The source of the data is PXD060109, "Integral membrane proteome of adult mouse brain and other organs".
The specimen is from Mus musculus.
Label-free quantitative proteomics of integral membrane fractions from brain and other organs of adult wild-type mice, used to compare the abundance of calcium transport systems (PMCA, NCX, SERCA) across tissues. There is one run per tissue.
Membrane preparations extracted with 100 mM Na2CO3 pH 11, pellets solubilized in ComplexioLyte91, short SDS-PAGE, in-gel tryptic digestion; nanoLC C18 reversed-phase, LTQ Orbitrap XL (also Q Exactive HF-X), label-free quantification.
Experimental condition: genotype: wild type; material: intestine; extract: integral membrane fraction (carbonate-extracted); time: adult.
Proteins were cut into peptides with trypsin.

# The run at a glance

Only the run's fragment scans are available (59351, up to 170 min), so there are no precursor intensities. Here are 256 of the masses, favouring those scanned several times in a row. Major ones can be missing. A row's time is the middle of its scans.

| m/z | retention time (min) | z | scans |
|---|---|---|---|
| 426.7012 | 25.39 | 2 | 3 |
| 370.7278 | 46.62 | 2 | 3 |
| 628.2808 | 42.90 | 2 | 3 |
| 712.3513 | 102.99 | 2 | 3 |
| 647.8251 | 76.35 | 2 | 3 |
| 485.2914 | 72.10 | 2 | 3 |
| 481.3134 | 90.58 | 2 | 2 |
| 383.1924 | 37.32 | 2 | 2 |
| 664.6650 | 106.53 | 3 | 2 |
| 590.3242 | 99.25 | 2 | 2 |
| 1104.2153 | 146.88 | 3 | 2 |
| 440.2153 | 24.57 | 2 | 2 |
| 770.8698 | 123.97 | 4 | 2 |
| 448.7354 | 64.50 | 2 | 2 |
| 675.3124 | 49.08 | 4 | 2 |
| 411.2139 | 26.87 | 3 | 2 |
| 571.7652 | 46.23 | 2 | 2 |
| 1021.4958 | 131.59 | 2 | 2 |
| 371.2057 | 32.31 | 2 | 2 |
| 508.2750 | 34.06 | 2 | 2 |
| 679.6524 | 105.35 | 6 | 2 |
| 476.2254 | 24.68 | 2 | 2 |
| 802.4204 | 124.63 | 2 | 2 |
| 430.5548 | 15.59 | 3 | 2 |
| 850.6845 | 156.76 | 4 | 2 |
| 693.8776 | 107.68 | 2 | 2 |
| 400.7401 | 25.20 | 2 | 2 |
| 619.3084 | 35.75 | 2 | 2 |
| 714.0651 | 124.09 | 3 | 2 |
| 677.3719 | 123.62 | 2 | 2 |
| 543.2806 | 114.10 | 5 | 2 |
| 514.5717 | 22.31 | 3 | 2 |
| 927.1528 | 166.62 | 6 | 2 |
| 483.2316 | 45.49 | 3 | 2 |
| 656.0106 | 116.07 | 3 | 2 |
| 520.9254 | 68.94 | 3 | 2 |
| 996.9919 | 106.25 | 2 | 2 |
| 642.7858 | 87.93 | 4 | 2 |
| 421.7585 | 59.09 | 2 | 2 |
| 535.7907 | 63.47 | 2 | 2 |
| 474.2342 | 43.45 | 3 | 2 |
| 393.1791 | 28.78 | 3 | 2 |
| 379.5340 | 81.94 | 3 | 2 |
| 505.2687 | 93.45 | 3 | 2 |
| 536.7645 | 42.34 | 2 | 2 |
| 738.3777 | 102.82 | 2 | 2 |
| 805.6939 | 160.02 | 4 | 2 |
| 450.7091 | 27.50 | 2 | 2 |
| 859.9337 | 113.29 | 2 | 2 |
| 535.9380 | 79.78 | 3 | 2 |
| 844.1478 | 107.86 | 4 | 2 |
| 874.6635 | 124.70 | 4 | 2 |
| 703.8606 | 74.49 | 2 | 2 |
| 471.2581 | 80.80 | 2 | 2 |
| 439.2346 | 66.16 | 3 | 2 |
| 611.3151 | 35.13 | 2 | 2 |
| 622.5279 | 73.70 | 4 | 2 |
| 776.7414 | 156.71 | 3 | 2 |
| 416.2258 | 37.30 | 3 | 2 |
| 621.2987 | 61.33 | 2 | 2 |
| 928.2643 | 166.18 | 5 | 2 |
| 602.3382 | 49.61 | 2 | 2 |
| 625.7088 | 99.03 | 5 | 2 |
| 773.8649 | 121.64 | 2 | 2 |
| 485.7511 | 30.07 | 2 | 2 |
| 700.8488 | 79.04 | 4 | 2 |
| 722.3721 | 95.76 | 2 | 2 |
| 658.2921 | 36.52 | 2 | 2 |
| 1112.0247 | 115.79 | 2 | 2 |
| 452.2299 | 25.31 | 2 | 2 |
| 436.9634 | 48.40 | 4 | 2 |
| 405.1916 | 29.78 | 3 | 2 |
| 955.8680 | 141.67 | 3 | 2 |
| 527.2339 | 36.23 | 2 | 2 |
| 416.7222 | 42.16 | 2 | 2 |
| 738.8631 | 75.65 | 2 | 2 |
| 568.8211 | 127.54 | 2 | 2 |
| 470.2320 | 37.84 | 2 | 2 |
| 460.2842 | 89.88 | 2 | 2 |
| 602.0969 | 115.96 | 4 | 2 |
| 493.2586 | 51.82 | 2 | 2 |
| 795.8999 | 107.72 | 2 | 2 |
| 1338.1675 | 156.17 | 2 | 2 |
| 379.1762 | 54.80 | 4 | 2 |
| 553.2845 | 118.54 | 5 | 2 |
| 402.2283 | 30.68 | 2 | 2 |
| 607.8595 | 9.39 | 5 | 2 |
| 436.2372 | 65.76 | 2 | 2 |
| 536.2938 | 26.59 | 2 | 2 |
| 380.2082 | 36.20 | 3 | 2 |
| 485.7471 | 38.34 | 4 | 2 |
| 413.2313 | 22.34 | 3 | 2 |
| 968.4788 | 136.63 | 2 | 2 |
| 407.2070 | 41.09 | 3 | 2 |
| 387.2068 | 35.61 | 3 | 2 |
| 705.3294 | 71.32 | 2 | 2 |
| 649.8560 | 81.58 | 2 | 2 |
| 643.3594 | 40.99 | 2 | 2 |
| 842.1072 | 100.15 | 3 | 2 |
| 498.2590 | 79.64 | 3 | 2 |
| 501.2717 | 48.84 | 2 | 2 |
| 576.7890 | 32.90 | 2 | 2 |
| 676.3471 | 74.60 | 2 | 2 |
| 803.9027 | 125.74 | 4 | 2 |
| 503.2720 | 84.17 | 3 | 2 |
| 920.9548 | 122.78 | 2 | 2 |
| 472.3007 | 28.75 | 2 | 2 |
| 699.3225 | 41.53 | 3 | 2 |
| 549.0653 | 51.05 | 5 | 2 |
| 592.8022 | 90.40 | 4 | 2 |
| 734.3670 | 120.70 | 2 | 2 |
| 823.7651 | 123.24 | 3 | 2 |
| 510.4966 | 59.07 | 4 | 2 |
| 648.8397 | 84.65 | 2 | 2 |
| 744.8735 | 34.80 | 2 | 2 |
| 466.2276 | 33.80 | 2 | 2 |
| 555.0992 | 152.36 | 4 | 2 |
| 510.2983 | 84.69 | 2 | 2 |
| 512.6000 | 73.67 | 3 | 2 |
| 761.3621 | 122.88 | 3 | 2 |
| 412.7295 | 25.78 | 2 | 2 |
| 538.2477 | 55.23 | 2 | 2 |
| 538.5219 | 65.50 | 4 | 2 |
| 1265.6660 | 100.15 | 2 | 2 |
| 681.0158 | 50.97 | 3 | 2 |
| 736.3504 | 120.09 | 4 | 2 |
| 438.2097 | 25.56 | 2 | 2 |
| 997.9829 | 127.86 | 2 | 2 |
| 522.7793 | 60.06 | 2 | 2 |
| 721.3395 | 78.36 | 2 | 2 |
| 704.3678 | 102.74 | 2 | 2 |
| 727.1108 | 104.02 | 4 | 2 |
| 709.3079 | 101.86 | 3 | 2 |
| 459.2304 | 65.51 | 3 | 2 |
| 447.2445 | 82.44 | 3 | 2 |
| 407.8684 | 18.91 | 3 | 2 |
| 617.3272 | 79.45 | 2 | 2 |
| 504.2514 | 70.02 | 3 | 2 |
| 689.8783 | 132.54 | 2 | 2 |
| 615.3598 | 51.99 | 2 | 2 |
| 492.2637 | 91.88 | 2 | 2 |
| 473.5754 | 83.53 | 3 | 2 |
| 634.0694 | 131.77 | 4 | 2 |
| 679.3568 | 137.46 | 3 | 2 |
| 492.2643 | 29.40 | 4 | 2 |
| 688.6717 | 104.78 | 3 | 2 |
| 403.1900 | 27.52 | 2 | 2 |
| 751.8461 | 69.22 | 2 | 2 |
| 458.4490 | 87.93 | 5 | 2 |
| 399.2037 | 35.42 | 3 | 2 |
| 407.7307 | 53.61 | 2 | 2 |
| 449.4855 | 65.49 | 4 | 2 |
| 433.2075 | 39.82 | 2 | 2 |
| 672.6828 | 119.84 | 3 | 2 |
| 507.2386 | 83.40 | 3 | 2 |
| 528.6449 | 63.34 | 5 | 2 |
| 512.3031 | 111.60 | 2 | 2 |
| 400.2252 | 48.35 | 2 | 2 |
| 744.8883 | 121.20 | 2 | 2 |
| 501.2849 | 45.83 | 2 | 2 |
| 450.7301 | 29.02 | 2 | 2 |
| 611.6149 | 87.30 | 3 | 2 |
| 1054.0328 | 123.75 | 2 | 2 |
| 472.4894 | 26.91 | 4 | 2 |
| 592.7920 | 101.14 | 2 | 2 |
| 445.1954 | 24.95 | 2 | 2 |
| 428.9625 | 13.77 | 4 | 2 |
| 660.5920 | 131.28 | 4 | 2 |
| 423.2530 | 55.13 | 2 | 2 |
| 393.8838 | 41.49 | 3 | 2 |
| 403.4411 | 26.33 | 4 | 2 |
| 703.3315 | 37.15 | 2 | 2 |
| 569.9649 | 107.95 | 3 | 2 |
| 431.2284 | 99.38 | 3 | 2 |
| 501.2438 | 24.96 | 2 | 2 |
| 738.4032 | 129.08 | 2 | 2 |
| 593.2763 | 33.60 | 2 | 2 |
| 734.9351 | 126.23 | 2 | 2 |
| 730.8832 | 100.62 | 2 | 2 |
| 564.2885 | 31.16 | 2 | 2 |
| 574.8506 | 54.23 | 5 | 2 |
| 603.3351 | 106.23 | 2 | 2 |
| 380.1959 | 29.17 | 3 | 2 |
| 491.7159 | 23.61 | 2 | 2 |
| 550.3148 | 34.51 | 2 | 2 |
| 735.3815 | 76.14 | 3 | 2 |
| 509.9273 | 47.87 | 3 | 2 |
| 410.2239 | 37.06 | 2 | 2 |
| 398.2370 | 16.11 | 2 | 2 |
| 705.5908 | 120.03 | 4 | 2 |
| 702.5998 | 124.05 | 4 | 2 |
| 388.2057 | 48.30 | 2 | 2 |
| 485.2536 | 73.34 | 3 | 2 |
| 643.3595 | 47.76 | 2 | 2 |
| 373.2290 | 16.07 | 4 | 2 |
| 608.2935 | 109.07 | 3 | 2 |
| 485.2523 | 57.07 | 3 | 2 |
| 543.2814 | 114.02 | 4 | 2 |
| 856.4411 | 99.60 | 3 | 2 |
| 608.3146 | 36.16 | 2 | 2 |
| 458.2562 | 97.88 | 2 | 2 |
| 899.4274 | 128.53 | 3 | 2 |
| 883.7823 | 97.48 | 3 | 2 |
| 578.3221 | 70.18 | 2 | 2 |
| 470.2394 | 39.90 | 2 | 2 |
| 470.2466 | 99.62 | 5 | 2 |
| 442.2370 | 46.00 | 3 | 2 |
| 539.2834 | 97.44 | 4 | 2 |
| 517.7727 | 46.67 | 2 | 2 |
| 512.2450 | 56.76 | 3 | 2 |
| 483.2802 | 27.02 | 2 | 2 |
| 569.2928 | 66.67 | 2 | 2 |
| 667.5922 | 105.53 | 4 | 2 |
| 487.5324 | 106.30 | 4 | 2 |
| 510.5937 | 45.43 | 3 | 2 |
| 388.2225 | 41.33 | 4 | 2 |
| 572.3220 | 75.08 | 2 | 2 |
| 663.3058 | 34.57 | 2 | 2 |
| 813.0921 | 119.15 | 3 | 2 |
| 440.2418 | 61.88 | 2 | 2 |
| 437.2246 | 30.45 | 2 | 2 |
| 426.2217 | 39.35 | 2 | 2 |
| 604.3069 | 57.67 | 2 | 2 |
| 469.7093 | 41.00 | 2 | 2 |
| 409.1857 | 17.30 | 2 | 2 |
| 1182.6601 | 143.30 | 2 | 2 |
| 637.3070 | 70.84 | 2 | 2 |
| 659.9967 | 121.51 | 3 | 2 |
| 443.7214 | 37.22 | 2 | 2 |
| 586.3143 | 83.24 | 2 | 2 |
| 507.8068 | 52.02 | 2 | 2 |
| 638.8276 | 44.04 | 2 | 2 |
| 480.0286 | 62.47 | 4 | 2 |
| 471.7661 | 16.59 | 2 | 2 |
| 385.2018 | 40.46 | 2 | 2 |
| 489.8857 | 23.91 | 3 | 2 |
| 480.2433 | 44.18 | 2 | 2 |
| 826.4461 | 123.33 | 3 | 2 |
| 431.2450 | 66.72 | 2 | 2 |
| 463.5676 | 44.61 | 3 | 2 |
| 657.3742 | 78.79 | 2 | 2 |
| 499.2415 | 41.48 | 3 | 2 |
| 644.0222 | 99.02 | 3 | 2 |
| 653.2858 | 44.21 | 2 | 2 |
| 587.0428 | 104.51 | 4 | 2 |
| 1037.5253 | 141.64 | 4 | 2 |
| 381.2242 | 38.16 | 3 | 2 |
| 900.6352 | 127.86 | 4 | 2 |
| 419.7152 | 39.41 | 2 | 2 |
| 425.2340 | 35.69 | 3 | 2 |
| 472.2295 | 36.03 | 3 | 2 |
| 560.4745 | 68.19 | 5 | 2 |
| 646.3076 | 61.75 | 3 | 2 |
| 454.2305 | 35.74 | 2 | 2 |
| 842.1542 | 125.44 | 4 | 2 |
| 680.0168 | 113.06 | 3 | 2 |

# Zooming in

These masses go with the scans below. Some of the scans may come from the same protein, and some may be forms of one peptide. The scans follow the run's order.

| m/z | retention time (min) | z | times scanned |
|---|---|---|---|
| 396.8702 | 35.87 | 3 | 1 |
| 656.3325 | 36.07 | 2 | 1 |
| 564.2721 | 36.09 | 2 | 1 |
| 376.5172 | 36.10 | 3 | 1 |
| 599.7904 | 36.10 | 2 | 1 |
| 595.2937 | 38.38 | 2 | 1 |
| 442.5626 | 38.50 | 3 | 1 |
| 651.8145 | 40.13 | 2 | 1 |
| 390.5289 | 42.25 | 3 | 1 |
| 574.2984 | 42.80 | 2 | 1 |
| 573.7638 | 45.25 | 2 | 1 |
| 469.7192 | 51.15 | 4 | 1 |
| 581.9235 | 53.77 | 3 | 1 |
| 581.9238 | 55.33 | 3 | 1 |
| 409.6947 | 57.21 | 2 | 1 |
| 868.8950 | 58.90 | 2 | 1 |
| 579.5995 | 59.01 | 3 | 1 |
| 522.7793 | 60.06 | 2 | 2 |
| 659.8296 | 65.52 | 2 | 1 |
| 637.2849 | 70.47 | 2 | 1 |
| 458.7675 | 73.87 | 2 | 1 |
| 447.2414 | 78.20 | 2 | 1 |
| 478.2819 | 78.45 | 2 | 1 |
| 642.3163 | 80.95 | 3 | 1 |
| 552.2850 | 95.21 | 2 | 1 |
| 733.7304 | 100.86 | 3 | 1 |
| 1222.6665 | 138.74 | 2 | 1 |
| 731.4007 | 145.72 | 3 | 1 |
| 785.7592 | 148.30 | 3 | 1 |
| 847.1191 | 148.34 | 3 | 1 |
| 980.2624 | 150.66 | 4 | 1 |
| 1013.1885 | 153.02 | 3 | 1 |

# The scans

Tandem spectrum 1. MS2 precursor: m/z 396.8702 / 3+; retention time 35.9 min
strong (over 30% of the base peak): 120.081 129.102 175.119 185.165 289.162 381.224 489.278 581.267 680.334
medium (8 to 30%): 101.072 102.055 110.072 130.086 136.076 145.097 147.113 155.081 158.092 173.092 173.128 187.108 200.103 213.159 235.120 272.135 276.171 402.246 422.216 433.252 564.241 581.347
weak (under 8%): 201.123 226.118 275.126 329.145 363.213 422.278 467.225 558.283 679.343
Explained peaks: {"y1 +R": 175.12, "y3 +GG": 289.16, "y4 +L": 402.25, "y5 +S": 489.28, "b2 +AT": 173.09, "y1-NH3": 158.09, "y3-NH3": 272.14, "b2-H2O": 155.08, "b3-H2O": 226.12, "a2": 145.10, "internal AQE": 329.15, "imm(Q)": 101.07, "imm(E)": 102.06}
Match: ATAQEAQSLGGR
Confidence: probable, 90%

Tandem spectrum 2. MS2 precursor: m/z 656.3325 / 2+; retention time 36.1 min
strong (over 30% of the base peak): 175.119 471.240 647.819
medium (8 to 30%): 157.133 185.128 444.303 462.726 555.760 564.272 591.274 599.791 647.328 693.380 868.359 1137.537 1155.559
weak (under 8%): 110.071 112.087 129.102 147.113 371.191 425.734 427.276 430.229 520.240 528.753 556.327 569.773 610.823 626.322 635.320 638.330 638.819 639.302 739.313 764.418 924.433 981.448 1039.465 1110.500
Explained peaks: {"y1 +R": 175.12, "y3 +LR": 444.30, "y7^2": 471.24, "y8^2 +D": 528.75, "y9^2 +A": 564.27, "y10^2 +A": 599.79, "b2 +LA": 185.13, "b4 +AD": 371.19, "b7 +C[Carbamidomethyl]AH": 739.31, "b8 +E": 868.36, "b9 +L": 981.45, "b10 +R": 1137.54, "y3-NH3": 427.28, "y5-NH3": 693.38, "y6-NH3": 764.42, "y7-NH3^2": 462.73, "y8-NH3": 1039.47, "y8-NH3^2": 520.24, "y9-NH3": 1110.50, "y9-NH3^2": 555.76, "y10-NH3^2": 591.27, "a2": 157.13, "p-H2O^2": 647.33, "p-NH3^2": 647.82, "imm(H)": 110.07, "imm(R-NH3)": 112.09}
Match: LAADC[Carbamidomethyl]AHELRR
Confidence: confident, 99%

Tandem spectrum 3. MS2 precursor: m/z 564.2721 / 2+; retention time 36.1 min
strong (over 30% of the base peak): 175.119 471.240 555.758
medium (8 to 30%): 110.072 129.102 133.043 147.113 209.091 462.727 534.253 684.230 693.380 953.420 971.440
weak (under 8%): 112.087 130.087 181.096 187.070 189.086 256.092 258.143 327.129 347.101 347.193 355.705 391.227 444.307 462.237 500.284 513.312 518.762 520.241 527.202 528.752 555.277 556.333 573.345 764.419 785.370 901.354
Compared with scan 2, the neutral mass is about 184.12 Da lighter. Recurring here: scan 2's y1, y3, y7^2 and y8^2. Shifted by that mass: scan 2's b4 to 187.07 (b2 here), b8 to 684.23 (b6 here), b10 to 953.42 (b8 here).
Explained peaks: {"y1 +R": 175.12, "y3 +LR": 444.31, "y4 +E": 573.35, "y5^2 +H": 355.71, "y6^2 +A": 391.23, "y7^2 +C[Carbamidomethyl]": 471.24, "y8^2 +D": 528.75, "b2 +AD": 187.07, "b3 +C[Carbamidomethyl]": 347.10, "b6 +AHE": 684.23, "b8 +LR": 953.42, "y5-NH3": 693.38, "y5-NH3^2": 347.19, "y6-NH3": 764.42, "y7-H2O^2": 462.24, "y7-NH3^2": 462.73, "y8-NH3^2": 520.24, "p-NH3^2": 555.76, "imm(H)": 110.07, "imm(R-NH3)": 112.09, "imm(C(cam))": 133.04}
Match: ADC[Carbamidomethyl]AHELRR
Confidence: confident, 99%

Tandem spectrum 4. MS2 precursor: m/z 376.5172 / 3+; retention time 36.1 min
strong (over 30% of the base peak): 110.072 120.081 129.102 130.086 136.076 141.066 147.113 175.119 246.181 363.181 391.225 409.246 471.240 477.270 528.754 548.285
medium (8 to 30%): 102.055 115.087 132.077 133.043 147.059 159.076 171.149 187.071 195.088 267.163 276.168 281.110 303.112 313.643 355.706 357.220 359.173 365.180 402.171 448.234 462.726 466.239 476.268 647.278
The same neutral mass as scan 3, at another charge and at about the same time. The peaks in common include that scan's b2, y1, y5^2, y6^2, y7^2 and y8^2.
Explained peaks: {"y1 +R": 175.12, "y5^2": 355.71, "y6^2 +A": 391.23, "y7^2 +C[Carbamidomethyl]": 471.24, "y8^2 +D": 528.75, "b2 +AD": 187.07, "y7-NH3^2": 462.73, "a2": 159.08, "imm(E)": 102.06, "imm(H)": 110.07, "imm(C(cam))": 133.04}
Match: ADC[Carbamidomethyl]AHELRR
Confidence: confident, 99%

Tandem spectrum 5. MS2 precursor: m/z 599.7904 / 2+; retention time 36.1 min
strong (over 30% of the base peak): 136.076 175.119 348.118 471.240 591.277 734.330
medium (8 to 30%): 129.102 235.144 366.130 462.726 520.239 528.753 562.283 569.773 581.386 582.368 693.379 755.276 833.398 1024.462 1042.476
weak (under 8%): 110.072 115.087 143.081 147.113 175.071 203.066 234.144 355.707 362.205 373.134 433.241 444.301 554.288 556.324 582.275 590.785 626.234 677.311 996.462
Relative to scan 4, this peptide measures about 71.04 Da heavier. The peaks in common include that scan's y1, y5^2, y7^2 and y8^2.
Explained peaks: {"y1 +R": 175.12, "y3 +LR": 444.30, "y5^2 +HE": 355.71, "y7^2 +C[Carbamidomethyl]A": 471.24, "y8^2 +D": 528.75, "b2 +AA": 143.08, "b6": 626.23, "b7 +E": 755.28, "b9 +LR": 1024.46, "y4-NH3": 556.32, "y5-NH3": 693.38, "y7-NH3^2": 462.73, "y8-NH3^2": 520.24, "a2": 115.09, "a9": 996.46, "p-H2O^2": 590.79, "p-NH3^2": 591.28, "imm(H)": 110.07}
Match: AADC[Carbamidomethyl]AHELRR
Confidence: confident, 99%

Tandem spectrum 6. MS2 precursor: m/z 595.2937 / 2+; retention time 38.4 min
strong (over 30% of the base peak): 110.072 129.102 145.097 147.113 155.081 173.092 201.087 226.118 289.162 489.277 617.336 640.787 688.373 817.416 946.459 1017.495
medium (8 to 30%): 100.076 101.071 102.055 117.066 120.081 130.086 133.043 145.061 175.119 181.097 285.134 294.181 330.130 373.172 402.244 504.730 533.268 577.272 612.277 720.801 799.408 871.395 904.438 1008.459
Compared with scan 1, this peptide measures about 0.98 Da heavier. Recurring here: that scan's b2, y1, y3, y4 and y5.
Explained peaks: {"y1 +R": 175.12, "y3 +GG": 289.16, "y4 +L": 402.24, "y5 +S": 489.28, "y6 +Q": 617.34, "y7 +A": 688.37, "y8 +E": 817.42, "y9 +Q[Deamidated]": 946.46, "y10 +A": 1017.50, "b2 +AT": 173.09, "b4 +AQ[Deamidated]": 373.17, "y8-H2O": 799.41, "b2-H2O": 155.08, "b3-H2O": 226.12, "a2": 145.10, "internal AQ[Deamidated]": 201.09, "internal AQ[Deamidated]E": 330.13, "imm(Q)": 101.07, "imm(E)": 102.06}
Match: ATAQ[Deamidated]EAQSLGGR
Confidence: confident, 99%

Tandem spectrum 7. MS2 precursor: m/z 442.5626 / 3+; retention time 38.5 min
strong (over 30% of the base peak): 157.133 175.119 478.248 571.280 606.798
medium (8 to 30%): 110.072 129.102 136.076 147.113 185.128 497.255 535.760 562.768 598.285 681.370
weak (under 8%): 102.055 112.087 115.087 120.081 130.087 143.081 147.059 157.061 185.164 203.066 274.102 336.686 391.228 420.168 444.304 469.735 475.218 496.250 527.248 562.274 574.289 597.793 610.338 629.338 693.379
Relative to scan 2, the neutral mass is about 14.02 Da heavier. The peaks in common include scan 2's b2, y1 and y3. Shifted by that mass, divided by the ion's charge: that scan's y7^2 to 478.25, y8^2 to 535.76, y9^2 to 571.28, y10^2 to 606.80.
Explained peaks: {"y1 +R": 175.12, "y3 +LR": 444.30, "y6^2 +AHE": 391.23, "y7^2 +C[Propionamide]": 478.25, "y8^2 +D": 535.76, "y9^2 +A": 571.28, "y10^2 +A": 606.80, "b2 +LA": 185.13, "y5-NH3": 693.38, "y7-NH3^2": 469.74, "y8-NH3^2": 527.25, "y9-H2O^2": 562.27, "y9-NH3^2": 562.77, "y10-H2O^2": 597.79, "y10-NH3^2": 598.29, "a2": 157.13, "internal AA-CO": 115.09, "internal AA": 143.08, "imm(E)": 102.06, "imm(H)": 110.07, "imm(R-NH3)": 112.09}
Match: LAADC[Propionamide]AHELRR
Confidence: likely, 75%
Other possibilities: another sequence or form - unlikely, 25%

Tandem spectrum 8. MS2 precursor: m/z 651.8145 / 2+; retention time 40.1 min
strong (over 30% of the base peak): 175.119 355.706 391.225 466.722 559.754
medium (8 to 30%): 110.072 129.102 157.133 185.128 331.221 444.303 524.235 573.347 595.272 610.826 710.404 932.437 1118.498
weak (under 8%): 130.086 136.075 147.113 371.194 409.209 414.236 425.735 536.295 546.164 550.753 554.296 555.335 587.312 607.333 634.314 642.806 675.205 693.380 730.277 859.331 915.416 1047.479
Relative to scan 2, the neutral mass is about 9.04 Da lighter. Shared peaks include scan 2's b2, b4, y1 and y3. Shifted by that mass, divided by the ion's charge: that scan's b7 to 730.28, b8 to 859.33, y7^2 to 466.72, y8^2 to 524.24, y9^2 to 559.75.
Explained peaks: {"y1 +R": 175.12, "y2 +R": 331.22, "y3 +L": 444.30, "y4 +E": 573.35, "y5 +H": 710.40, "y5^2": 355.71, "y6^2 +A": 391.23, "y7 +C[Trioxidation]": 932.44, "y7^2": 466.72, "y8^2 +D": 524.24, "y9 +A": 1118.50, "y9^2": 559.75, "y10^2 +A": 595.27, "b2 +LA": 185.13, "b4 +AD": 371.19, "b7 +C[Trioxidation]AH": 730.28, "b8 +E": 859.33, "y4-H2O": 555.34, "y5-NH3": 693.38, "y7-NH3": 915.42, "y9-H2O^2": 550.75, "a2": 157.13, "p-H2O^2": 642.81, "internal HELR": 536.30, "imm(H)": 110.07}
Match: LAADC[Trioxidation]AHELRR
Confidence: probable, 90%

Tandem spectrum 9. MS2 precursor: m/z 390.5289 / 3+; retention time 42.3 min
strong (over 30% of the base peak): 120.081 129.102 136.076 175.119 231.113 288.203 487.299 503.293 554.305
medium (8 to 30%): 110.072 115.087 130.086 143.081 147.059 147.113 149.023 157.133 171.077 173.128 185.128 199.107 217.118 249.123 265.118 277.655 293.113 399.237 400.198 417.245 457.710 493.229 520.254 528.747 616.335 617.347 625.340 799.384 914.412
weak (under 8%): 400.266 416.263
Relative to scan 2, the neutral mass is about 142.09 Da lighter. Recurring here: scan 2's b2 and y1. Shifted by that mass, divided by the ion's charge: that scan's y7^2 to 400.20 (y6^2 here), y8^2 to 457.71 (y7^2 here), y9^2 to 493.23 (y8^2 here), y10^2 to 528.75 (y9^2 here).
Explained peaks: {"y1 +R": 175.12, "y2 +L": 288.20, "y3 +E": 417.25, "y4 +H": 554.31, "y4^2": 277.66, "y5 +A": 625.34, "y6 +C[Propionamide]": 799.38, "y6^2": 400.20, "y7 +D": 914.41, "y7^2": 457.71, "y8^2 +A": 493.23, "y9^2 +A": 528.75, "b2 +LA": 185.13, "y3-H2O": 399.24, "a2": 157.13, "imm(H)": 110.07}
Match: LAADC[Propionamide]AHELR
Confidence: probable, 90%

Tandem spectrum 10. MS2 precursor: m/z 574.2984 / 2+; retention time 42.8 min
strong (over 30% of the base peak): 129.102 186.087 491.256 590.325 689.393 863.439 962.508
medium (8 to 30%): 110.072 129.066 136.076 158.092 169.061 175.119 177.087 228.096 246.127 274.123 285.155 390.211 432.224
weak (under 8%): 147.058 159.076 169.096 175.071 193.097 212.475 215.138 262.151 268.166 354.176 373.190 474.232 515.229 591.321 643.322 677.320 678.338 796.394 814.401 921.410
Explained peaks: {"y1 +R": 175.12, "y2 +S": 262.15, "y4 +GA": 390.21, "y5 +T": 491.26, "y6 +V": 590.33, "y7 +V": 689.39, "y8 +C[Propionamide]": 863.44, "y8^2": 432.22, "y9 +V": 962.51, "b2 +GQ": 186.09, "b3 +V": 285.16, "y5-NH3": 474.23, "b2-NH3": 169.06, "a2": 158.09, "internal GA": 129.07, "internal TG": 159.08, "internal VC[Propionamide]-CO": 246.13, "internal VC[Propionamide]": 274.12, "internal VC[Propionamide]V": 373.19}
Match: GQVC[Propionamide]VVTGASR
Confidence: probable, 90%

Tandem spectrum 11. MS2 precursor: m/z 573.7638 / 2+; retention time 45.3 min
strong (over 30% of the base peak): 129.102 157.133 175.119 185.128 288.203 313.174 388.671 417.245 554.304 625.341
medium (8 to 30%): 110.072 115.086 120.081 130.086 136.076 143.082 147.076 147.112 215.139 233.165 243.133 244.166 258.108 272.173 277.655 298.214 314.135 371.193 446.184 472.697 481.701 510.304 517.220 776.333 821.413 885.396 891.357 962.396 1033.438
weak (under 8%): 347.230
Compared with scan 8, this peptide measures about 156.10 Da lighter. Shared peaks include that scan's b2, b4 and y1. Moved by the same mass, divided by the ion's charge: that scan's y3 to 288.20 (y2 here), y4 to 417.25 (y3 here), y5 to 554.30 (y4 here), y6^2 to 313.17 (y5^2 here), y7 to 776.33 (y6 here).
Explained peaks: {"y1 +R": 175.12, "y2 +L": 288.20, "y3 +E": 417.25, "y4 +H": 554.30, "y5 +A": 625.34, "y5^2": 313.17, "y6 +C[Trioxidation]": 776.33, "y6^2": 388.67, "y7 +D": 891.36, "y7^2": 446.18, "y8 +A": 962.40, "y8^2": 481.70, "y9 +A": 1033.44, "y9^2": 517.22, "b2 +LA": 185.13, "b4 +AD": 371.19, "y8-H2O^2": 472.70, "a2": 157.13, "internal AA-CO": 115.09, "internal AA": 143.08, "internal EL-CO": 215.14, "internal EL": 243.13, "internal AAD": 258.11, "imm(H)": 110.07}
Match: LAADC[Trioxidation]AHELR
Confidence: probable, 90%

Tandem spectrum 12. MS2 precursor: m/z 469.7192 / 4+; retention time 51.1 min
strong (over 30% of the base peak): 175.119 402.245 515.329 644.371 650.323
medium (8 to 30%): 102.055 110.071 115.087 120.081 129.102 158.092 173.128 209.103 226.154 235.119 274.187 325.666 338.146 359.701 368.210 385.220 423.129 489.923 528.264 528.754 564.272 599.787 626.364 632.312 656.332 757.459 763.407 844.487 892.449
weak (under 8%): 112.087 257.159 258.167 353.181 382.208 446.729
Explained peaks: {"y1 +R": 175.12, "y8^2": 528.75, "y9^2 +A": 564.27, "y10^2 +A": 599.79, "y11^2 +L": 656.33, "y12^3 +R": 489.92, "y13^3 +D": 528.26, "y1-NH3": 158.09, "a2": 115.09, "internal AHE": 338.15, "internal DRL": 385.22, "internal C[Trioxidation]DR": 423.13, "imm(E)": 102.06, "imm(H)": 110.07, "imm(R-NH3)": 112.09}
Match: AAC[Trioxidation]DRLAADC[Carbamidomethyl]AHELRR
Confidence: unlikely, 35%
Other possibilities: another sequence or form - likely, 65%

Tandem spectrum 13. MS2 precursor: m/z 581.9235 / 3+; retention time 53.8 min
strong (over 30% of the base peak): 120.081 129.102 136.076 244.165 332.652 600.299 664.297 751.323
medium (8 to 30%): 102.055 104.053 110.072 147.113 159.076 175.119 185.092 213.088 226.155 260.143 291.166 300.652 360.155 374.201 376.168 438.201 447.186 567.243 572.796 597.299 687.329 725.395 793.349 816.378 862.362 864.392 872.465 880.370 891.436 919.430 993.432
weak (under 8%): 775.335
Explained peaks: {"y1 +K": 147.11, "y3 +SG": 291.17, "y4 +M[Oxidation]": 438.20, "y5 +E": 567.24, "y6 +P": 664.30, "y6^2": 332.65, "y7 +S": 751.32, "y7^2": 376.17, "y8 +E": 880.37, "b2 +MK": 260.14, "b7": 793.35, "b8 +A": 864.39, "b9 +E": 993.43, "y1-H2O": 129.10, "y4-CH4SO": 374.20, "y6-CH4SO": 600.30, "y6-CH4SO^2": 300.65, "y7-CH4SO": 687.33, "y8-CH4SO": 816.38, "y8-H2O": 862.36, "internal SA": 159.08, "internal SP": 185.09, "internal PD": 213.09, "internal KP": 226.16, "internal PDF": 360.16, "internal PDFS": 447.19, "imm(E)": 102.06, "imm(M)": 104.05, "imm(F)": 120.08}
Match: MKPDFSSAESPEM[Oxidation]SGK
Confidence: confident, 99%

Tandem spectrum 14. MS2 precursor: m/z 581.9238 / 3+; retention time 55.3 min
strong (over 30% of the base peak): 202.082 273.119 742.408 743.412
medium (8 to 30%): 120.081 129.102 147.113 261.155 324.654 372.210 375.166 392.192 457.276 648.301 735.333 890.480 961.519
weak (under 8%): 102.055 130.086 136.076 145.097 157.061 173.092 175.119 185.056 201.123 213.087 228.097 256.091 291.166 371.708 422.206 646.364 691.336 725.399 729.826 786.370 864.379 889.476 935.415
Explained peaks: {"y1 +K": 147.11, "y3 +SG": 291.17, "y4 +M": 422.21, "y6 +PE": 648.30, "y6^2": 324.65, "y7 +S": 735.33, "y8 +E": 864.38, "y9 +A": 935.42, "y1-H2O": 129.10, "y1-NH3": 130.09, "imm(E)": 102.06, "imm(F)": 120.08}
Match: M[Oxidation]KPDFSSAESPEMSGK
Confidence: probable, 90%

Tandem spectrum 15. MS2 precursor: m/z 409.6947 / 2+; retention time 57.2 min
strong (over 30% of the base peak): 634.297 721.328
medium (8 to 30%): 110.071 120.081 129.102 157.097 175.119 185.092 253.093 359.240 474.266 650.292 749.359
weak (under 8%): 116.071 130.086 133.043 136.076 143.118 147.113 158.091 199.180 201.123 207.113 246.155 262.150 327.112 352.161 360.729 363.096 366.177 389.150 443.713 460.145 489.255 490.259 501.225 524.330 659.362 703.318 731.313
Explained peaks: {"y1 +R": 175.12, "y2 +A": 246.16, "y3 +L": 359.24, "y4 +D": 474.27, "y5 +C[Carbamidomethyl]": 634.30, "y6 +S": 721.33, "b2 +PS": 185.09, "b4 +C[Carbamidomethyl]D": 460.15, "y1-NH3": 158.09, "y6-H2O": 703.32, "y6-H2O^2": 352.16, "b3-H2O": 327.11, "a2": 157.10, "internal SC[Carbamidomethyl]D": 363.10, "internal C[Carbamidomethyl]DL": 389.15, "imm(C(cam))": 133.04}
Match: PSC[Carbamidomethyl]DLAR
Confidence: confident, 99%

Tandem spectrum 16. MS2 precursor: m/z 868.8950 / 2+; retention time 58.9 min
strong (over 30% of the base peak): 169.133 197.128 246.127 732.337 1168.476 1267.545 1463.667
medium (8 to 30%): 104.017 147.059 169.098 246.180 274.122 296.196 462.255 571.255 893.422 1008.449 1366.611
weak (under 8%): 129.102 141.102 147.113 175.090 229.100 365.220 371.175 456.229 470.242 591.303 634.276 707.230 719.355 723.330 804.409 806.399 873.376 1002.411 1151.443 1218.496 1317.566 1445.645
Explained peaks: {"y1 +K": 147.11, "y2 +V": 246.18, "y4 +SE": 462.26, "y5 +E": 591.30, "y6 +Q": 719.36, "y8 +SS": 893.42, "y9 +D": 1008.45, "y10 +C[Carbamidomethyl]": 1168.48, "y11 +V": 1267.55, "y11^2": 634.28, "y12 +V": 1366.61, "y13 +P": 1463.67, "y13^2": 732.34, "b2 +C[Propionamide]V": 274.12, "b3 +P": 371.18, "b4 +V": 470.24, "y1-H2O": 129.10, "y10-NH3": 1151.44, "y13-H2O": 1445.65, "y13-H2O^2": 723.33, "a1": 147.06, "a2": 246.13, "internal VP-CO": 169.13, "internal VP": 197.13, "internal VPV": 296.20, "internal PVVC[Carbamidomethyl]": 456.23, "internal PVVC[Carbamidomethyl]D": 571.26}
Match: C[Propionamide]VPVVC[Carbamidomethyl]DSSQESEVK
Confidence: likely, 70%
Other possibilities: another sequence or form - unlikely, 30%

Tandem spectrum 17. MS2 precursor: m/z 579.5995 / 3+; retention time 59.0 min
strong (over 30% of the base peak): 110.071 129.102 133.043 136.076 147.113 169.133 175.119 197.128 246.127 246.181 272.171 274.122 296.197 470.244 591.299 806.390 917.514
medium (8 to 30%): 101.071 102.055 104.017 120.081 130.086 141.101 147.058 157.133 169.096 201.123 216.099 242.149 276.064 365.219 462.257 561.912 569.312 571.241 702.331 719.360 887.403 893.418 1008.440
Explained peaks: {"y1 +K": 147.11, "y2 +V": 246.18, "y4 +SE": 462.26, "y5 +E": 591.30, "y6 +Q": 719.36, "y7 +S": 806.39, "y8 +S": 893.42, "y9 +D": 1008.44, "b2 +C[Propionamide]V": 274.12, "b4 +PV": 470.24, "b5 +V": 569.31, "y1-H2O": 129.10, "y1-NH3": 130.09, "y6-NH3": 702.33, "a1": 147.06, "a2": 246.13, "internal VP-CO": 169.13, "internal VP": 197.13, "internal SQ": 216.10, "internal C[Carbamidomethyl]D": 276.06, "internal VPV": 296.20, "imm(Q)": 101.07, "imm(E)": 102.06, "imm(C(cam))": 133.04}
Match: C[Propionamide]VPVVC[Carbamidomethyl]DSSQESEVK
Confidence: likely, 70%
Other possibilities: another sequence or form - unlikely, 30%

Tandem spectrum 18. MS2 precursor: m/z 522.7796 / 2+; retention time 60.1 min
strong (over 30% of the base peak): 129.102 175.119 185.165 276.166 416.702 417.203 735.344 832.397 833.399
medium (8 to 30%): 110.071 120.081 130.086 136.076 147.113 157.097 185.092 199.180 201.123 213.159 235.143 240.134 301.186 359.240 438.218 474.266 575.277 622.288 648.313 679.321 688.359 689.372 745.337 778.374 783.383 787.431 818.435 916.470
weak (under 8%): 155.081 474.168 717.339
Relative to scan 15, this peptide measures about 226.17 Da heavier. Shared peaks include that scan's y1, y3 and y4.
Explained peaks: {"y1 +R": 175.12, "y3 +LA": 359.24, "y4 +D": 474.27, "y5 +C[Propionamide]": 648.31, "y6 +S": 735.34, "y7 +P": 832.40, "y7^2": 416.70, "b2 +VL": 213.16, "y6-H2O": 717.34, "a2": 185.17, "internal PS-CO": 157.10, "internal PS": 185.09, "internal PSC[Propionamide]D": 474.17}
Match: VLPSC[Propionamide]DLAR
Confidence: probable, 90%

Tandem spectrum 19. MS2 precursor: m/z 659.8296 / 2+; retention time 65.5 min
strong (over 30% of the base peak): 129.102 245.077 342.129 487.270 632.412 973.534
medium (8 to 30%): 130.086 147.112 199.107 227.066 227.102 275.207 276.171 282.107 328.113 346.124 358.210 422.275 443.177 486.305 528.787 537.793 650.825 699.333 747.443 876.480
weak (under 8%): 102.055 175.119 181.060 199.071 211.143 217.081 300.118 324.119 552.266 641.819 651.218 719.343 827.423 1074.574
Explained peaks: {"y1 +K": 147.11, "y2 +K": 275.21, "y3 +F": 422.28, "y5 +PL": 632.41, "y6 +D": 747.44, "y7 +E": 876.48, "y8 +P": 973.53, "y8^2": 487.27, "y9 +T": 1074.57, "y9^2": 537.79, "b2 +ED": 245.08, "b3 +T": 346.12, "b4 +P": 443.18, "y1-H2O": 129.10, "y1-NH3": 130.09, "y9-H2O^2": 528.79, "b2-H2O": 227.07, "b3-H2O": 328.11, "a1": 102.06, "a2": 217.08, "p-H2O^2": 650.83, "internal TP": 199.11, "internal PL": 211.14, "internal PE": 227.10, "internal FK": 276.17, "internal PED-H2O": 324.12, "internal PED": 342.13, "internal PLF": 358.21, "internal PLFK": 486.31, "internal PEDPL": 552.27, "internal PEDPLF": 699.33}
Match: EDTPEDPLFKK
Confidence: confident, 99%

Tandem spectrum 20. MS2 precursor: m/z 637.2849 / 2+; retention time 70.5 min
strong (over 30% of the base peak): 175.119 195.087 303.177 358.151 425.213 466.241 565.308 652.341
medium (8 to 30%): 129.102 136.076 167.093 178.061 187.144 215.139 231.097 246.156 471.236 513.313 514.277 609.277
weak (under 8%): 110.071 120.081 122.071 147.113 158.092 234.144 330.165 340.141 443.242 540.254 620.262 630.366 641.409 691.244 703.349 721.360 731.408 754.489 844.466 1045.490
Explained peaks: {"y1 +R": 175.12, "y2 +A": 246.16, "y3 +G": 303.18, "y4 +Y": 466.24, "y5 +V": 565.31, "y6 +S": 652.34, "b2 +GH": 195.09, "b3 +Y": 358.15, "b4 +L": 471.24, "y1-NH3": 158.09, "b3-H2O": 340.14, "b6-H2O": 691.24, "a2": 167.09, "a4": 443.24, "imm(H)": 110.07, "imm(Y)": 136.08}
Match: GHYLC[Trioxidation]SVYGAR
Confidence: probable, 90%

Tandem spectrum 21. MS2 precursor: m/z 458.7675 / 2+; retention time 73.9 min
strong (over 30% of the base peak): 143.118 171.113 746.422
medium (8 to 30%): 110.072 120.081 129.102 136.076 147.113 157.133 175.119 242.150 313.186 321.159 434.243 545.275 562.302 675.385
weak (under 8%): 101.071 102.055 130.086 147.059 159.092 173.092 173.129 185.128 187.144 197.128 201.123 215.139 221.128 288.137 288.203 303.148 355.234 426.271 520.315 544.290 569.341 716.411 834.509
Explained peaks: {"y1 +K": 147.11, "y2 +C[Propionamide]": 321.16, "y3 +L": 434.24, "y4 +Q": 562.30, "y5 +L": 675.39, "y6 +A": 746.42, "b2 +GI": 171.11, "b3 +A": 242.15, "b4 +L": 355.23, "y1-H2O": 129.10, "y1-NH3": 130.09, "y2-H2O": 303.15, "y4-H2O": 544.29, "y4-NH3": 545.28, "a2": 143.12, "internal IA-CO": 157.13, "internal IA": 185.13, "internal LC[Propionamide]": 288.14, "internal ALQ": 313.19, "internal IALQ": 426.27, "imm(Q)": 101.07}
Match: GIALQLC[Propionamide]K
Confidence: probable, 90%

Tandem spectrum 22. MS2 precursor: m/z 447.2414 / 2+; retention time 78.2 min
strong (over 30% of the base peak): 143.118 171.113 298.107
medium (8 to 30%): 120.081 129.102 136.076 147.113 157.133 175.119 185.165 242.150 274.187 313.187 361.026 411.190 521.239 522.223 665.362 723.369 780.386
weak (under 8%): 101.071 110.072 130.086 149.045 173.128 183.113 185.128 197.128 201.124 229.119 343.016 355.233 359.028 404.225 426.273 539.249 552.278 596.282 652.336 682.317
Relative to scan 21, this peptide measures about 23.05 Da lighter. Shared peaks include that scan's b2, b3, b4 and y1. Shifted by that mass: scan 21's y2 to 298.11, y3 to 411.19, y4 to 539.25, y5 to 652.34, y6 to 723.37.
Explained peaks: {"y1 +K": 147.11, "y2 +C[Trioxidation]": 298.11, "y3 +L": 411.19, "y4 +Q": 539.25, "y5 +L": 652.34, "y6 +A": 723.37, "b2 +GI": 171.11, "b3 +A": 242.15, "b4 +L": 355.23, "y1-H2O": 129.10, "y1-NH3": 130.09, "y4-H2O": 521.24, "y4-NH3": 522.22, "a2": 143.12, "internal IA-CO": 157.13, "internal IA": 185.13, "internal ALQ": 313.19, "internal IALQ": 426.27, "imm(Q)": 101.07}
Match: GIALQLC[Trioxidation]K
Confidence: probable, 90%

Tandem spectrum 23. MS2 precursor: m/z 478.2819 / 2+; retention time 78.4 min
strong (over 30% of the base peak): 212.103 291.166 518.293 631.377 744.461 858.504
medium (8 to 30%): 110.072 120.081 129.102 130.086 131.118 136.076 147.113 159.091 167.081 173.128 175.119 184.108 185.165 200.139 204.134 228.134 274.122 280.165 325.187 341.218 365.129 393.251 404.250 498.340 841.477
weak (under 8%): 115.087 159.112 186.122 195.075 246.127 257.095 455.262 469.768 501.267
Explained peaks: {"y1 +K": 147.11, "y2 +G": 204.13, "y3 +S": 291.17, "y4 +L": 404.25, "y5 +N": 518.29, "y6 +L": 631.38, "y7 +I": 744.46, "y8 +N": 858.50, "b2 +PN": 212.10, "b3 +I": 325.19, "y1-H2O": 129.10, "y1-NH3": 130.09, "y2-H2O": 186.12, "y5-NH3": 501.27, "y8-NH3": 841.48, "b2-NH3": 195.08, "a2": 184.11, "p-NH3^2": 469.77, "internal NI-CO": 200.14, "internal NI": 228.13, "internal NIL": 341.22, "internal NILN": 455.26}
Match: PNILNLSGK
Confidence: confident, 99%

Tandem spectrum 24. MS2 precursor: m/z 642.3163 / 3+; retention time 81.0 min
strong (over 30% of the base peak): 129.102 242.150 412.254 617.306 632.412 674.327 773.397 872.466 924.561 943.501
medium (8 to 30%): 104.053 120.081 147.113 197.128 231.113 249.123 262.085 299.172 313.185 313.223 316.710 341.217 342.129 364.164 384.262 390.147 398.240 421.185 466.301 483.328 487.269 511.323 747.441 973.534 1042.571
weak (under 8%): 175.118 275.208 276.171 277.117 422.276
Compared with scan 19, the neutral mass is about 606.28 Da heavier. Shared peaks include that scan's y1, y2, y3, y5, y6, y8 and y8^2.
Explained peaks: {"y1 +K": 147.11, "y2 +K": 275.21, "y3 +F": 422.28, "y5 +PL": 632.41, "y5^2": 316.71, "y6 +D": 747.44, "y8 +PE": 973.53, "y8^2": 487.27, "b2 +EF": 277.12, "y1-H2O": 129.10, "b3-H2O": 390.15, "a2": 249.12, "internal PED": 342.13, "imm(M)": 104.05, "imm(F)": 120.08}
Match: EFMAKEDTPEDPLFKK
Confidence: probable, 90%
Further peaks fit a co-eluting peptide: GALVAVVGPVGC[Carbamidomethyl]GK/2 at m/z 642.36, with b3 242.15, b4 341.22, y3 364.16, b5 412.25, y4 421.19, b6 511.32, y6 617.31, y7 674.33, y8 773.40, y9 872.47, y10 943.50, y11 1042.57

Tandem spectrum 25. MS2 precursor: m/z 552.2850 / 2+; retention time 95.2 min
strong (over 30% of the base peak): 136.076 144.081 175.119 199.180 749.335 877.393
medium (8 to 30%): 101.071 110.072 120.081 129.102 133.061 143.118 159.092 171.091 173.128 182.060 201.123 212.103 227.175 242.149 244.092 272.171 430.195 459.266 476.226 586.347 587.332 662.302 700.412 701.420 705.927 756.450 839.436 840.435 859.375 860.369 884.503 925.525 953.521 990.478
Explained peaks: {"y1 +R": 175.12, "y3 +WD": 476.23, "y4 +W": 662.30, "y5 +S": 749.34, "y6 +Q": 877.39, "y7 +I": 990.48, "b2 +II": 227.18, "y6-H2O": 859.38, "y6-NH3": 860.37, "y6-H2O^2": 430.20, "a2": 199.18, "internal IQ": 242.15, "imm(Q)": 101.07, "imm(W)": 159.09}
Match: IIQSWWDR
Confidence: confident, 99%

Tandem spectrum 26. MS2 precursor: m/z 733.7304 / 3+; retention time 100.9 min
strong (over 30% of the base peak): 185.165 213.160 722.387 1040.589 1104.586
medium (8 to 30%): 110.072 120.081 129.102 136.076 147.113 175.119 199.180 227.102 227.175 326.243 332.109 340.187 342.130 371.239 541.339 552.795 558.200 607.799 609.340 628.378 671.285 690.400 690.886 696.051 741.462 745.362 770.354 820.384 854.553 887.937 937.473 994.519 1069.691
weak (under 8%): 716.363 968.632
Explained peaks: {"y1 +K": 147.11, "y5": 541.34, "y9": 1104.59, "y9^2": 552.80, "y10^2 +L": 609.34, "y12^2 +PE": 722.39, "y15^2 +SED": 887.94, "y16^2 +V": 937.47, "b2 +VL": 213.16, "b3 +I": 326.24, "y1-H2O": 129.10, "y9-CH4SO": 1040.59, "a2": 185.17, "internal LI-CO": 199.18, "internal PE": 227.10, "internal LI": 227.18, "internal SED": 332.11, "internal EDP": 342.13, "imm(Y)": 136.08}
Match: VLIVSEDPELPYM[Oxidation]RPPLSK
Confidence: probable, 90%
Further peaks fit a co-eluting peptide: IPEHDLDPNVTIILKEPVR/3 at m/z 733.41, with y1 175.12, b3 340.19, y3 371.24, y5 628.38, y6 741.46, b7 820.38

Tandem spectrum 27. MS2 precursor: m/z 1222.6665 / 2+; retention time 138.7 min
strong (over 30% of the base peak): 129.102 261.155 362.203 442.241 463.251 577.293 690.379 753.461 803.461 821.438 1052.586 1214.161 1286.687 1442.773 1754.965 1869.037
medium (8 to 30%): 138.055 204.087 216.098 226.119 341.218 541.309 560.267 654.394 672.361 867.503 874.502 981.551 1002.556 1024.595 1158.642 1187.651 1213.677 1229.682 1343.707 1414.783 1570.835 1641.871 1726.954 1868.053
Explained peaks: {"y2 +NK": 261.16, "y3 +T": 362.20, "y4 +T": 463.25, "y5 +N": 577.29, "y6 +L": 690.38, "y7 +I": 803.46, "y8 +A": 874.50, "y9 +Q": 1002.56, "y11 +GV": 1158.64, "y12 +A": 1229.68, "b4": 442.24, "b5 +V": 541.31, "b6 +L": 654.39, "b7 +V": 753.46, "b8 +N": 867.50, "b9 +N": 981.55, "b10 +A": 1052.59, "b12 +YA": 1286.69, "b13 +G": 1343.71, "b13^2": 672.36, "b14 +V": 1442.77, "b15 +Q": 1570.84, "b16 +A": 1641.87, "b16^2": 821.44, "b17 +I": 1754.97, "b18 +L": 1868.05, "y1-H2O": 129.10, "y5-NH3": 560.27, "a10": 1024.60, "a14": 1414.78, "a17": 1726.95, "p-NH3^2": 1214.16, "internal NT": 216.10, "internal ILN": 341.22}
Match: GRLDVLVNNAYAGVQAILNTTNK
Confidence: confident, 99%

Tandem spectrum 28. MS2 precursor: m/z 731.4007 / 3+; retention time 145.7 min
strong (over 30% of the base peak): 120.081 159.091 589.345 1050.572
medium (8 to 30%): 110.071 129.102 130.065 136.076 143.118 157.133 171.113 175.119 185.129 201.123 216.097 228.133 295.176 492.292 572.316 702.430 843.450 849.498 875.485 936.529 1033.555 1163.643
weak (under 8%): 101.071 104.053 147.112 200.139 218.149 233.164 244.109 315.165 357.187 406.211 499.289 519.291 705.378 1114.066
Explained peaks: {"y1 +R": 175.12, "y4 +GFL": 492.29, "y5 +P": 589.35, "y5^2": 295.18, "y6 +L": 702.43, "y7 +F": 849.50, "y8 +S": 936.53, "y9 +N": 1050.57, "b2 +AL": 185.13, "b5 +SQV": 499.29, "b9": 843.45, "y5-NH3": 572.32, "y9-NH3": 1033.56, "a2": 157.13, "internal LG-CO": 143.12, "internal LG": 171.11, "internal QV-CO": 200.14, "internal LS": 201.12, "internal SQ": 216.10, "internal QV": 228.13, "internal GW": 244.11, "internal SQV": 315.17, "imm(Q)": 101.07, "imm(F)": 120.08, "imm(W)": 159.09}
Match: ALSQVSSLGWLNSFLPGFLR
Confidence: confident, 99%

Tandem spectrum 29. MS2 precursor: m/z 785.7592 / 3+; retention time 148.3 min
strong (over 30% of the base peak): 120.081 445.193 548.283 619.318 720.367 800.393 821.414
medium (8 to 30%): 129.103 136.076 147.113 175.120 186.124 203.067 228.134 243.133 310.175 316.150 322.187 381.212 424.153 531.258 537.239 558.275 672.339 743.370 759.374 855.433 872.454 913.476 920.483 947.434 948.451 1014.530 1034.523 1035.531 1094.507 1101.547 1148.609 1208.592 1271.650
Explained peaks: {"y1 +K": 147.11, "y2 +Y": 310.18, "y3 +A": 381.21, "y6 +GAY": 672.34, "y7 +A": 743.37, "y8 +G": 800.39, "y9 +I": 913.48, "y10 +T": 1014.53, "y11 +S": 1101.55, "y13 +GL": 1271.65, "b7": 759.37, "b8 +L": 872.45, "y1-H2O": 129.10, "b8-NH3": 855.43, "imm(Y)": 136.08}
Match: MDNSVLVLIVGLSTIGAGAYAYK
Confidence: confident, 99%
Further peaks fit a co-eluting peptide: SDIEILM[Oxidation]EFLLNVTTAPEFR/3 at m/z 785.40, with y1 175.12, b2 203.07, b3 316.15, y2 322.19, b4 445.19, y4 548.28, b5 558.28, y5 619.32, y6 720.37, y7 821.41, y8 920.48, b8 947.43, y9 1034.52, b9 1094.51

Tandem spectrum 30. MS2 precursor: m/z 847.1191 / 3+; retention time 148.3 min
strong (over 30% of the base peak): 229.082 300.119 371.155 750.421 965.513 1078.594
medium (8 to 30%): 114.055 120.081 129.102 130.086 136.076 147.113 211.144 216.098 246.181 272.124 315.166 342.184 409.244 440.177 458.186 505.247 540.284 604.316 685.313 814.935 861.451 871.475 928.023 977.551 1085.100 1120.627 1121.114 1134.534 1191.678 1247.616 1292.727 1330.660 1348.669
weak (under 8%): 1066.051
Explained peaks: {"y13^2": 750.42, "y14^2 +E": 814.94, "y15^2 +L": 871.48, "y16^2 +L": 928.02, "y17^2 +V": 977.55}
Match: TGHC[Carbamidomethyl]KVLLEKLQTVENEVNGLR with an M+2 precursor
Confidence: possible, 60%
Other possibilities: another sequence or form - possible, 40%

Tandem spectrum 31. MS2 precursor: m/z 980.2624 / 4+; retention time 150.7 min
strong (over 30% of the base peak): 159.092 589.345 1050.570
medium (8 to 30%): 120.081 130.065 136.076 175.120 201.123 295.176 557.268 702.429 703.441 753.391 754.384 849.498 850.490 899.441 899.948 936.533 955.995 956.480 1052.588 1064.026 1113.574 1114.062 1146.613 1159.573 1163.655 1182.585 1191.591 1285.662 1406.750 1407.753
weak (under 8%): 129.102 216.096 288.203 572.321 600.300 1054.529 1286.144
Relative to scan 28, the neutral mass is about 1725.84 Da heavier. Recurring here: scan 28's y1, y5, y5^2, y6, y7, y8 and y9.
Explained peaks: {"y1 +R": 175.12, "y2 +L": 288.20, "y5 +PGF": 589.35, "y5^2": 295.18, "y6 +L": 702.43, "y7 +F": 849.50, "y8 +S": 936.53, "y9 +N": 1050.57, "y10 +L": 1163.66, "y12 +GW": 1406.75, "b5": 557.27, "b7 +PV": 753.39, "b10 +KDY": 1159.57, "b16^2": 899.44, "b17^2 +L": 956.00, "y5-NH3": 572.32, "b19-H2O^2": 1054.53, "b22-NH3^2": 1191.59, "a2": 201.12, "internal SQ": 216.10, "imm(F)": 120.08, "imm(Y)": 136.08, "imm(W)": 159.09, "b16^2 isotope": 899.95, "y12 isotope": 1407.75}
Match: DIDGRPVKDYFSLGYALSQVSSLGWLNSFLPGFLR
Confidence: probable, 90%

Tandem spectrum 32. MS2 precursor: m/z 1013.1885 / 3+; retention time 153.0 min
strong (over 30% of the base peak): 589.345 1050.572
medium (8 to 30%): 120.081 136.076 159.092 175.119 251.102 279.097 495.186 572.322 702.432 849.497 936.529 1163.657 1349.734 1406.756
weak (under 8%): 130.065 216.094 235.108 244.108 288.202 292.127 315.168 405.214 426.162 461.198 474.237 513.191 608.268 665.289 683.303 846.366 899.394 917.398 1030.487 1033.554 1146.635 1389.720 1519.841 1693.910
Compared with scan 28, this peptide measures about 845.36 Da heavier. Recurring here: scan 28's y1, y5, y6, y7, y8 and y9. Moved by the same mass: scan 28's b2 to 1030.49 (b9 here).
Explained peaks: {"y1 +R": 175.12, "y2 +L": 288.20, "y5 +PGF": 589.35, "y6 +L": 702.43, "y7 +F": 849.50, "y8 +S": 936.53, "y9 +N": 1050.57, "y10 +L": 1163.66, "y11 +W": 1349.73, "y12 +G": 1406.76, "y13 +L": 1519.84, "y15 +SS": 1693.91, "b2 +DY": 279.10, "b3 +F": 426.16, "b6 +SLG": 683.30, "b7 +Y": 846.37, "b8 +A": 917.40, "b9 +L": 1030.49, "y5-NH3": 572.32, "y9-NH3": 1033.55, "y10-NH3": 1146.64, "y12-NH3": 1389.72, "b4-H2O": 495.19, "b5-H2O": 608.27, "b6-H2O": 665.29, "b8-H2O": 899.39, "a2": 251.10, "internal FS": 235.11, "internal GW": 244.11, "internal GYA": 292.13, "internal SQV": 315.17, "internal FSLG": 405.21, "imm(F)": 120.08, "imm(Y)": 136.08, "imm(W)": 159.09}
Match: DYFSLGYALSQVSSLGWLNSFLPGFLR
Confidence: confident, 99%

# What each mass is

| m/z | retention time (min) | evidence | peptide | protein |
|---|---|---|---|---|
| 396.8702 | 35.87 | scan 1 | ATAQEAQSLGGR | Dhrs1 |
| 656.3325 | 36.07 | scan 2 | LAADC[Carbamidomethyl]AHELRR | Dhrs1 |
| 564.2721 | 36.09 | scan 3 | ADC[Carbamidomethyl]AHELRR | Dhrs1 |
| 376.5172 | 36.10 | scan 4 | ADC[Carbamidomethyl]AHELRR | Dhrs1 |
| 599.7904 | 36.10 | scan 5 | AADC[Carbamidomethyl]AHELRR | Dhrs1 |
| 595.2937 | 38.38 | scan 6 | ATAQ[Deamidated]EAQSLGGR | Dhrs1 |
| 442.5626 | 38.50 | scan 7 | LAADC[Propionamide]AHELRR (uncertain) | Dhrs1, if the peptide is right |
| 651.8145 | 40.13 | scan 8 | LAADC[Trioxidation]AHELRR | Dhrs1 |
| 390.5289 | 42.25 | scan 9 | LAADC[Propionamide]AHELR | Dhrs1 |
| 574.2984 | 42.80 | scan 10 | GQVC[Propionamide]VVTGASR | Dhrs1 |
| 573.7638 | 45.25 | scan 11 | LAADC[Trioxidation]AHELR | Dhrs1 |
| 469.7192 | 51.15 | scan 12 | AAC[Trioxidation]DRLAADC[Carbamidomethyl]AHELRR (only a guess) | Dhrs1, if the peptide is right |
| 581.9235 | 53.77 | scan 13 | MKPDFSSAESPEM[Oxidation]SGK | Dhrs1 |
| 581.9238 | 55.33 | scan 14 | M[Oxidation]KPDFSSAESPEMSGK | Dhrs1 |
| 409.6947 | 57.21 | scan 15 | PSC[Carbamidomethyl]DLAR | Dhrs1 |
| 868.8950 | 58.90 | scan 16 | C[Propionamide]VPVVC[Carbamidomethyl]DSSQESEVK (uncertain) | Dhrs1, if the peptide is right |
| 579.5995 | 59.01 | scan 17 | C[Propionamide]VPVVC[Carbamidomethyl]DSSQESEVK (uncertain) | Dhrs1, if the peptide is right |
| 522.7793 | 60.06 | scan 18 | VLPSC[Propionamide]DLAR | Dhrs1 |
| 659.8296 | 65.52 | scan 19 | EDTPEDPLFKK | Dhrs1 |
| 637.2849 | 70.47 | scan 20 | GHYLC[Trioxidation]SVYGAR | Dhrs1 |
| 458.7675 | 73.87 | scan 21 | GIALQLC[Propionamide]K | Dhrs1 |
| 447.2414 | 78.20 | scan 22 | GIALQLC[Trioxidation]K | Dhrs1 |
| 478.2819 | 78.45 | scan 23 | PNILNLSGK | Dhrs1 |
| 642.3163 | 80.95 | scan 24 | EFMAKEDTPEDPLFKK | Dhrs1 |
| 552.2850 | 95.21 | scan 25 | IIQSWWDR | Bad |
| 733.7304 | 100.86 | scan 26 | VLIVSEDPELPYM[Oxidation]RPPLSK | Aifm1 |
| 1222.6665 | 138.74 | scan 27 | GRLDVLVNNAYAGVQAILNTTNK | Dhrs1 |
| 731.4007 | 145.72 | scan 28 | ALSQVSSLGWLNSFLPGFLR | Dhrs1 |
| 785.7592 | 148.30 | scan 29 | MDNSVLVLIVGLSTIGAGAYAYK | Aifm1 |
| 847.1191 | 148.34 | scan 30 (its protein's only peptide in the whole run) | TGHC[Carbamidomethyl]KVLLEKLQTVENEVNGLR with an M+2 precursor (uncertain) | Coiled-coil domain containing 144B (Q80W27), if the peptide is right (rests on one peptide) |
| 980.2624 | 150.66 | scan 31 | DIDGRPVKDYFSLGYALSQVSSLGWLNSFLPGFLR | Dhrs1 |
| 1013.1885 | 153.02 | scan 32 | DYFSLGYALSQVSSLGWLNSFLPGFLR | Dhrs1 |

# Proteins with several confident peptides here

- Scans 1, 2, 3, 4, 5, 6, 8, 9, 10, 11, 13, 14, 15, 18, 19, 20, 21, 22, 23, 24, 27, 28, 31 and 32: 18 peptides of Dehydrogenase/reductase SDR family member 1 (Dhrs1, Q99L04). These scans cover residues 7-17, 22-29, 46-57, 84-106, 126-136, 173-183, 203-234, 243-260 and 266-300 of its 313 residues. Scans 7, 12, 16 and 17 may belong here too.
- Scans 26 and 29: 2 peptides of Apoptosis-inducing factor 1, mitochondrial (Aifm1, Q9Z0X1). These scans cover residues 63-85 and 158-176 of its 612 residues.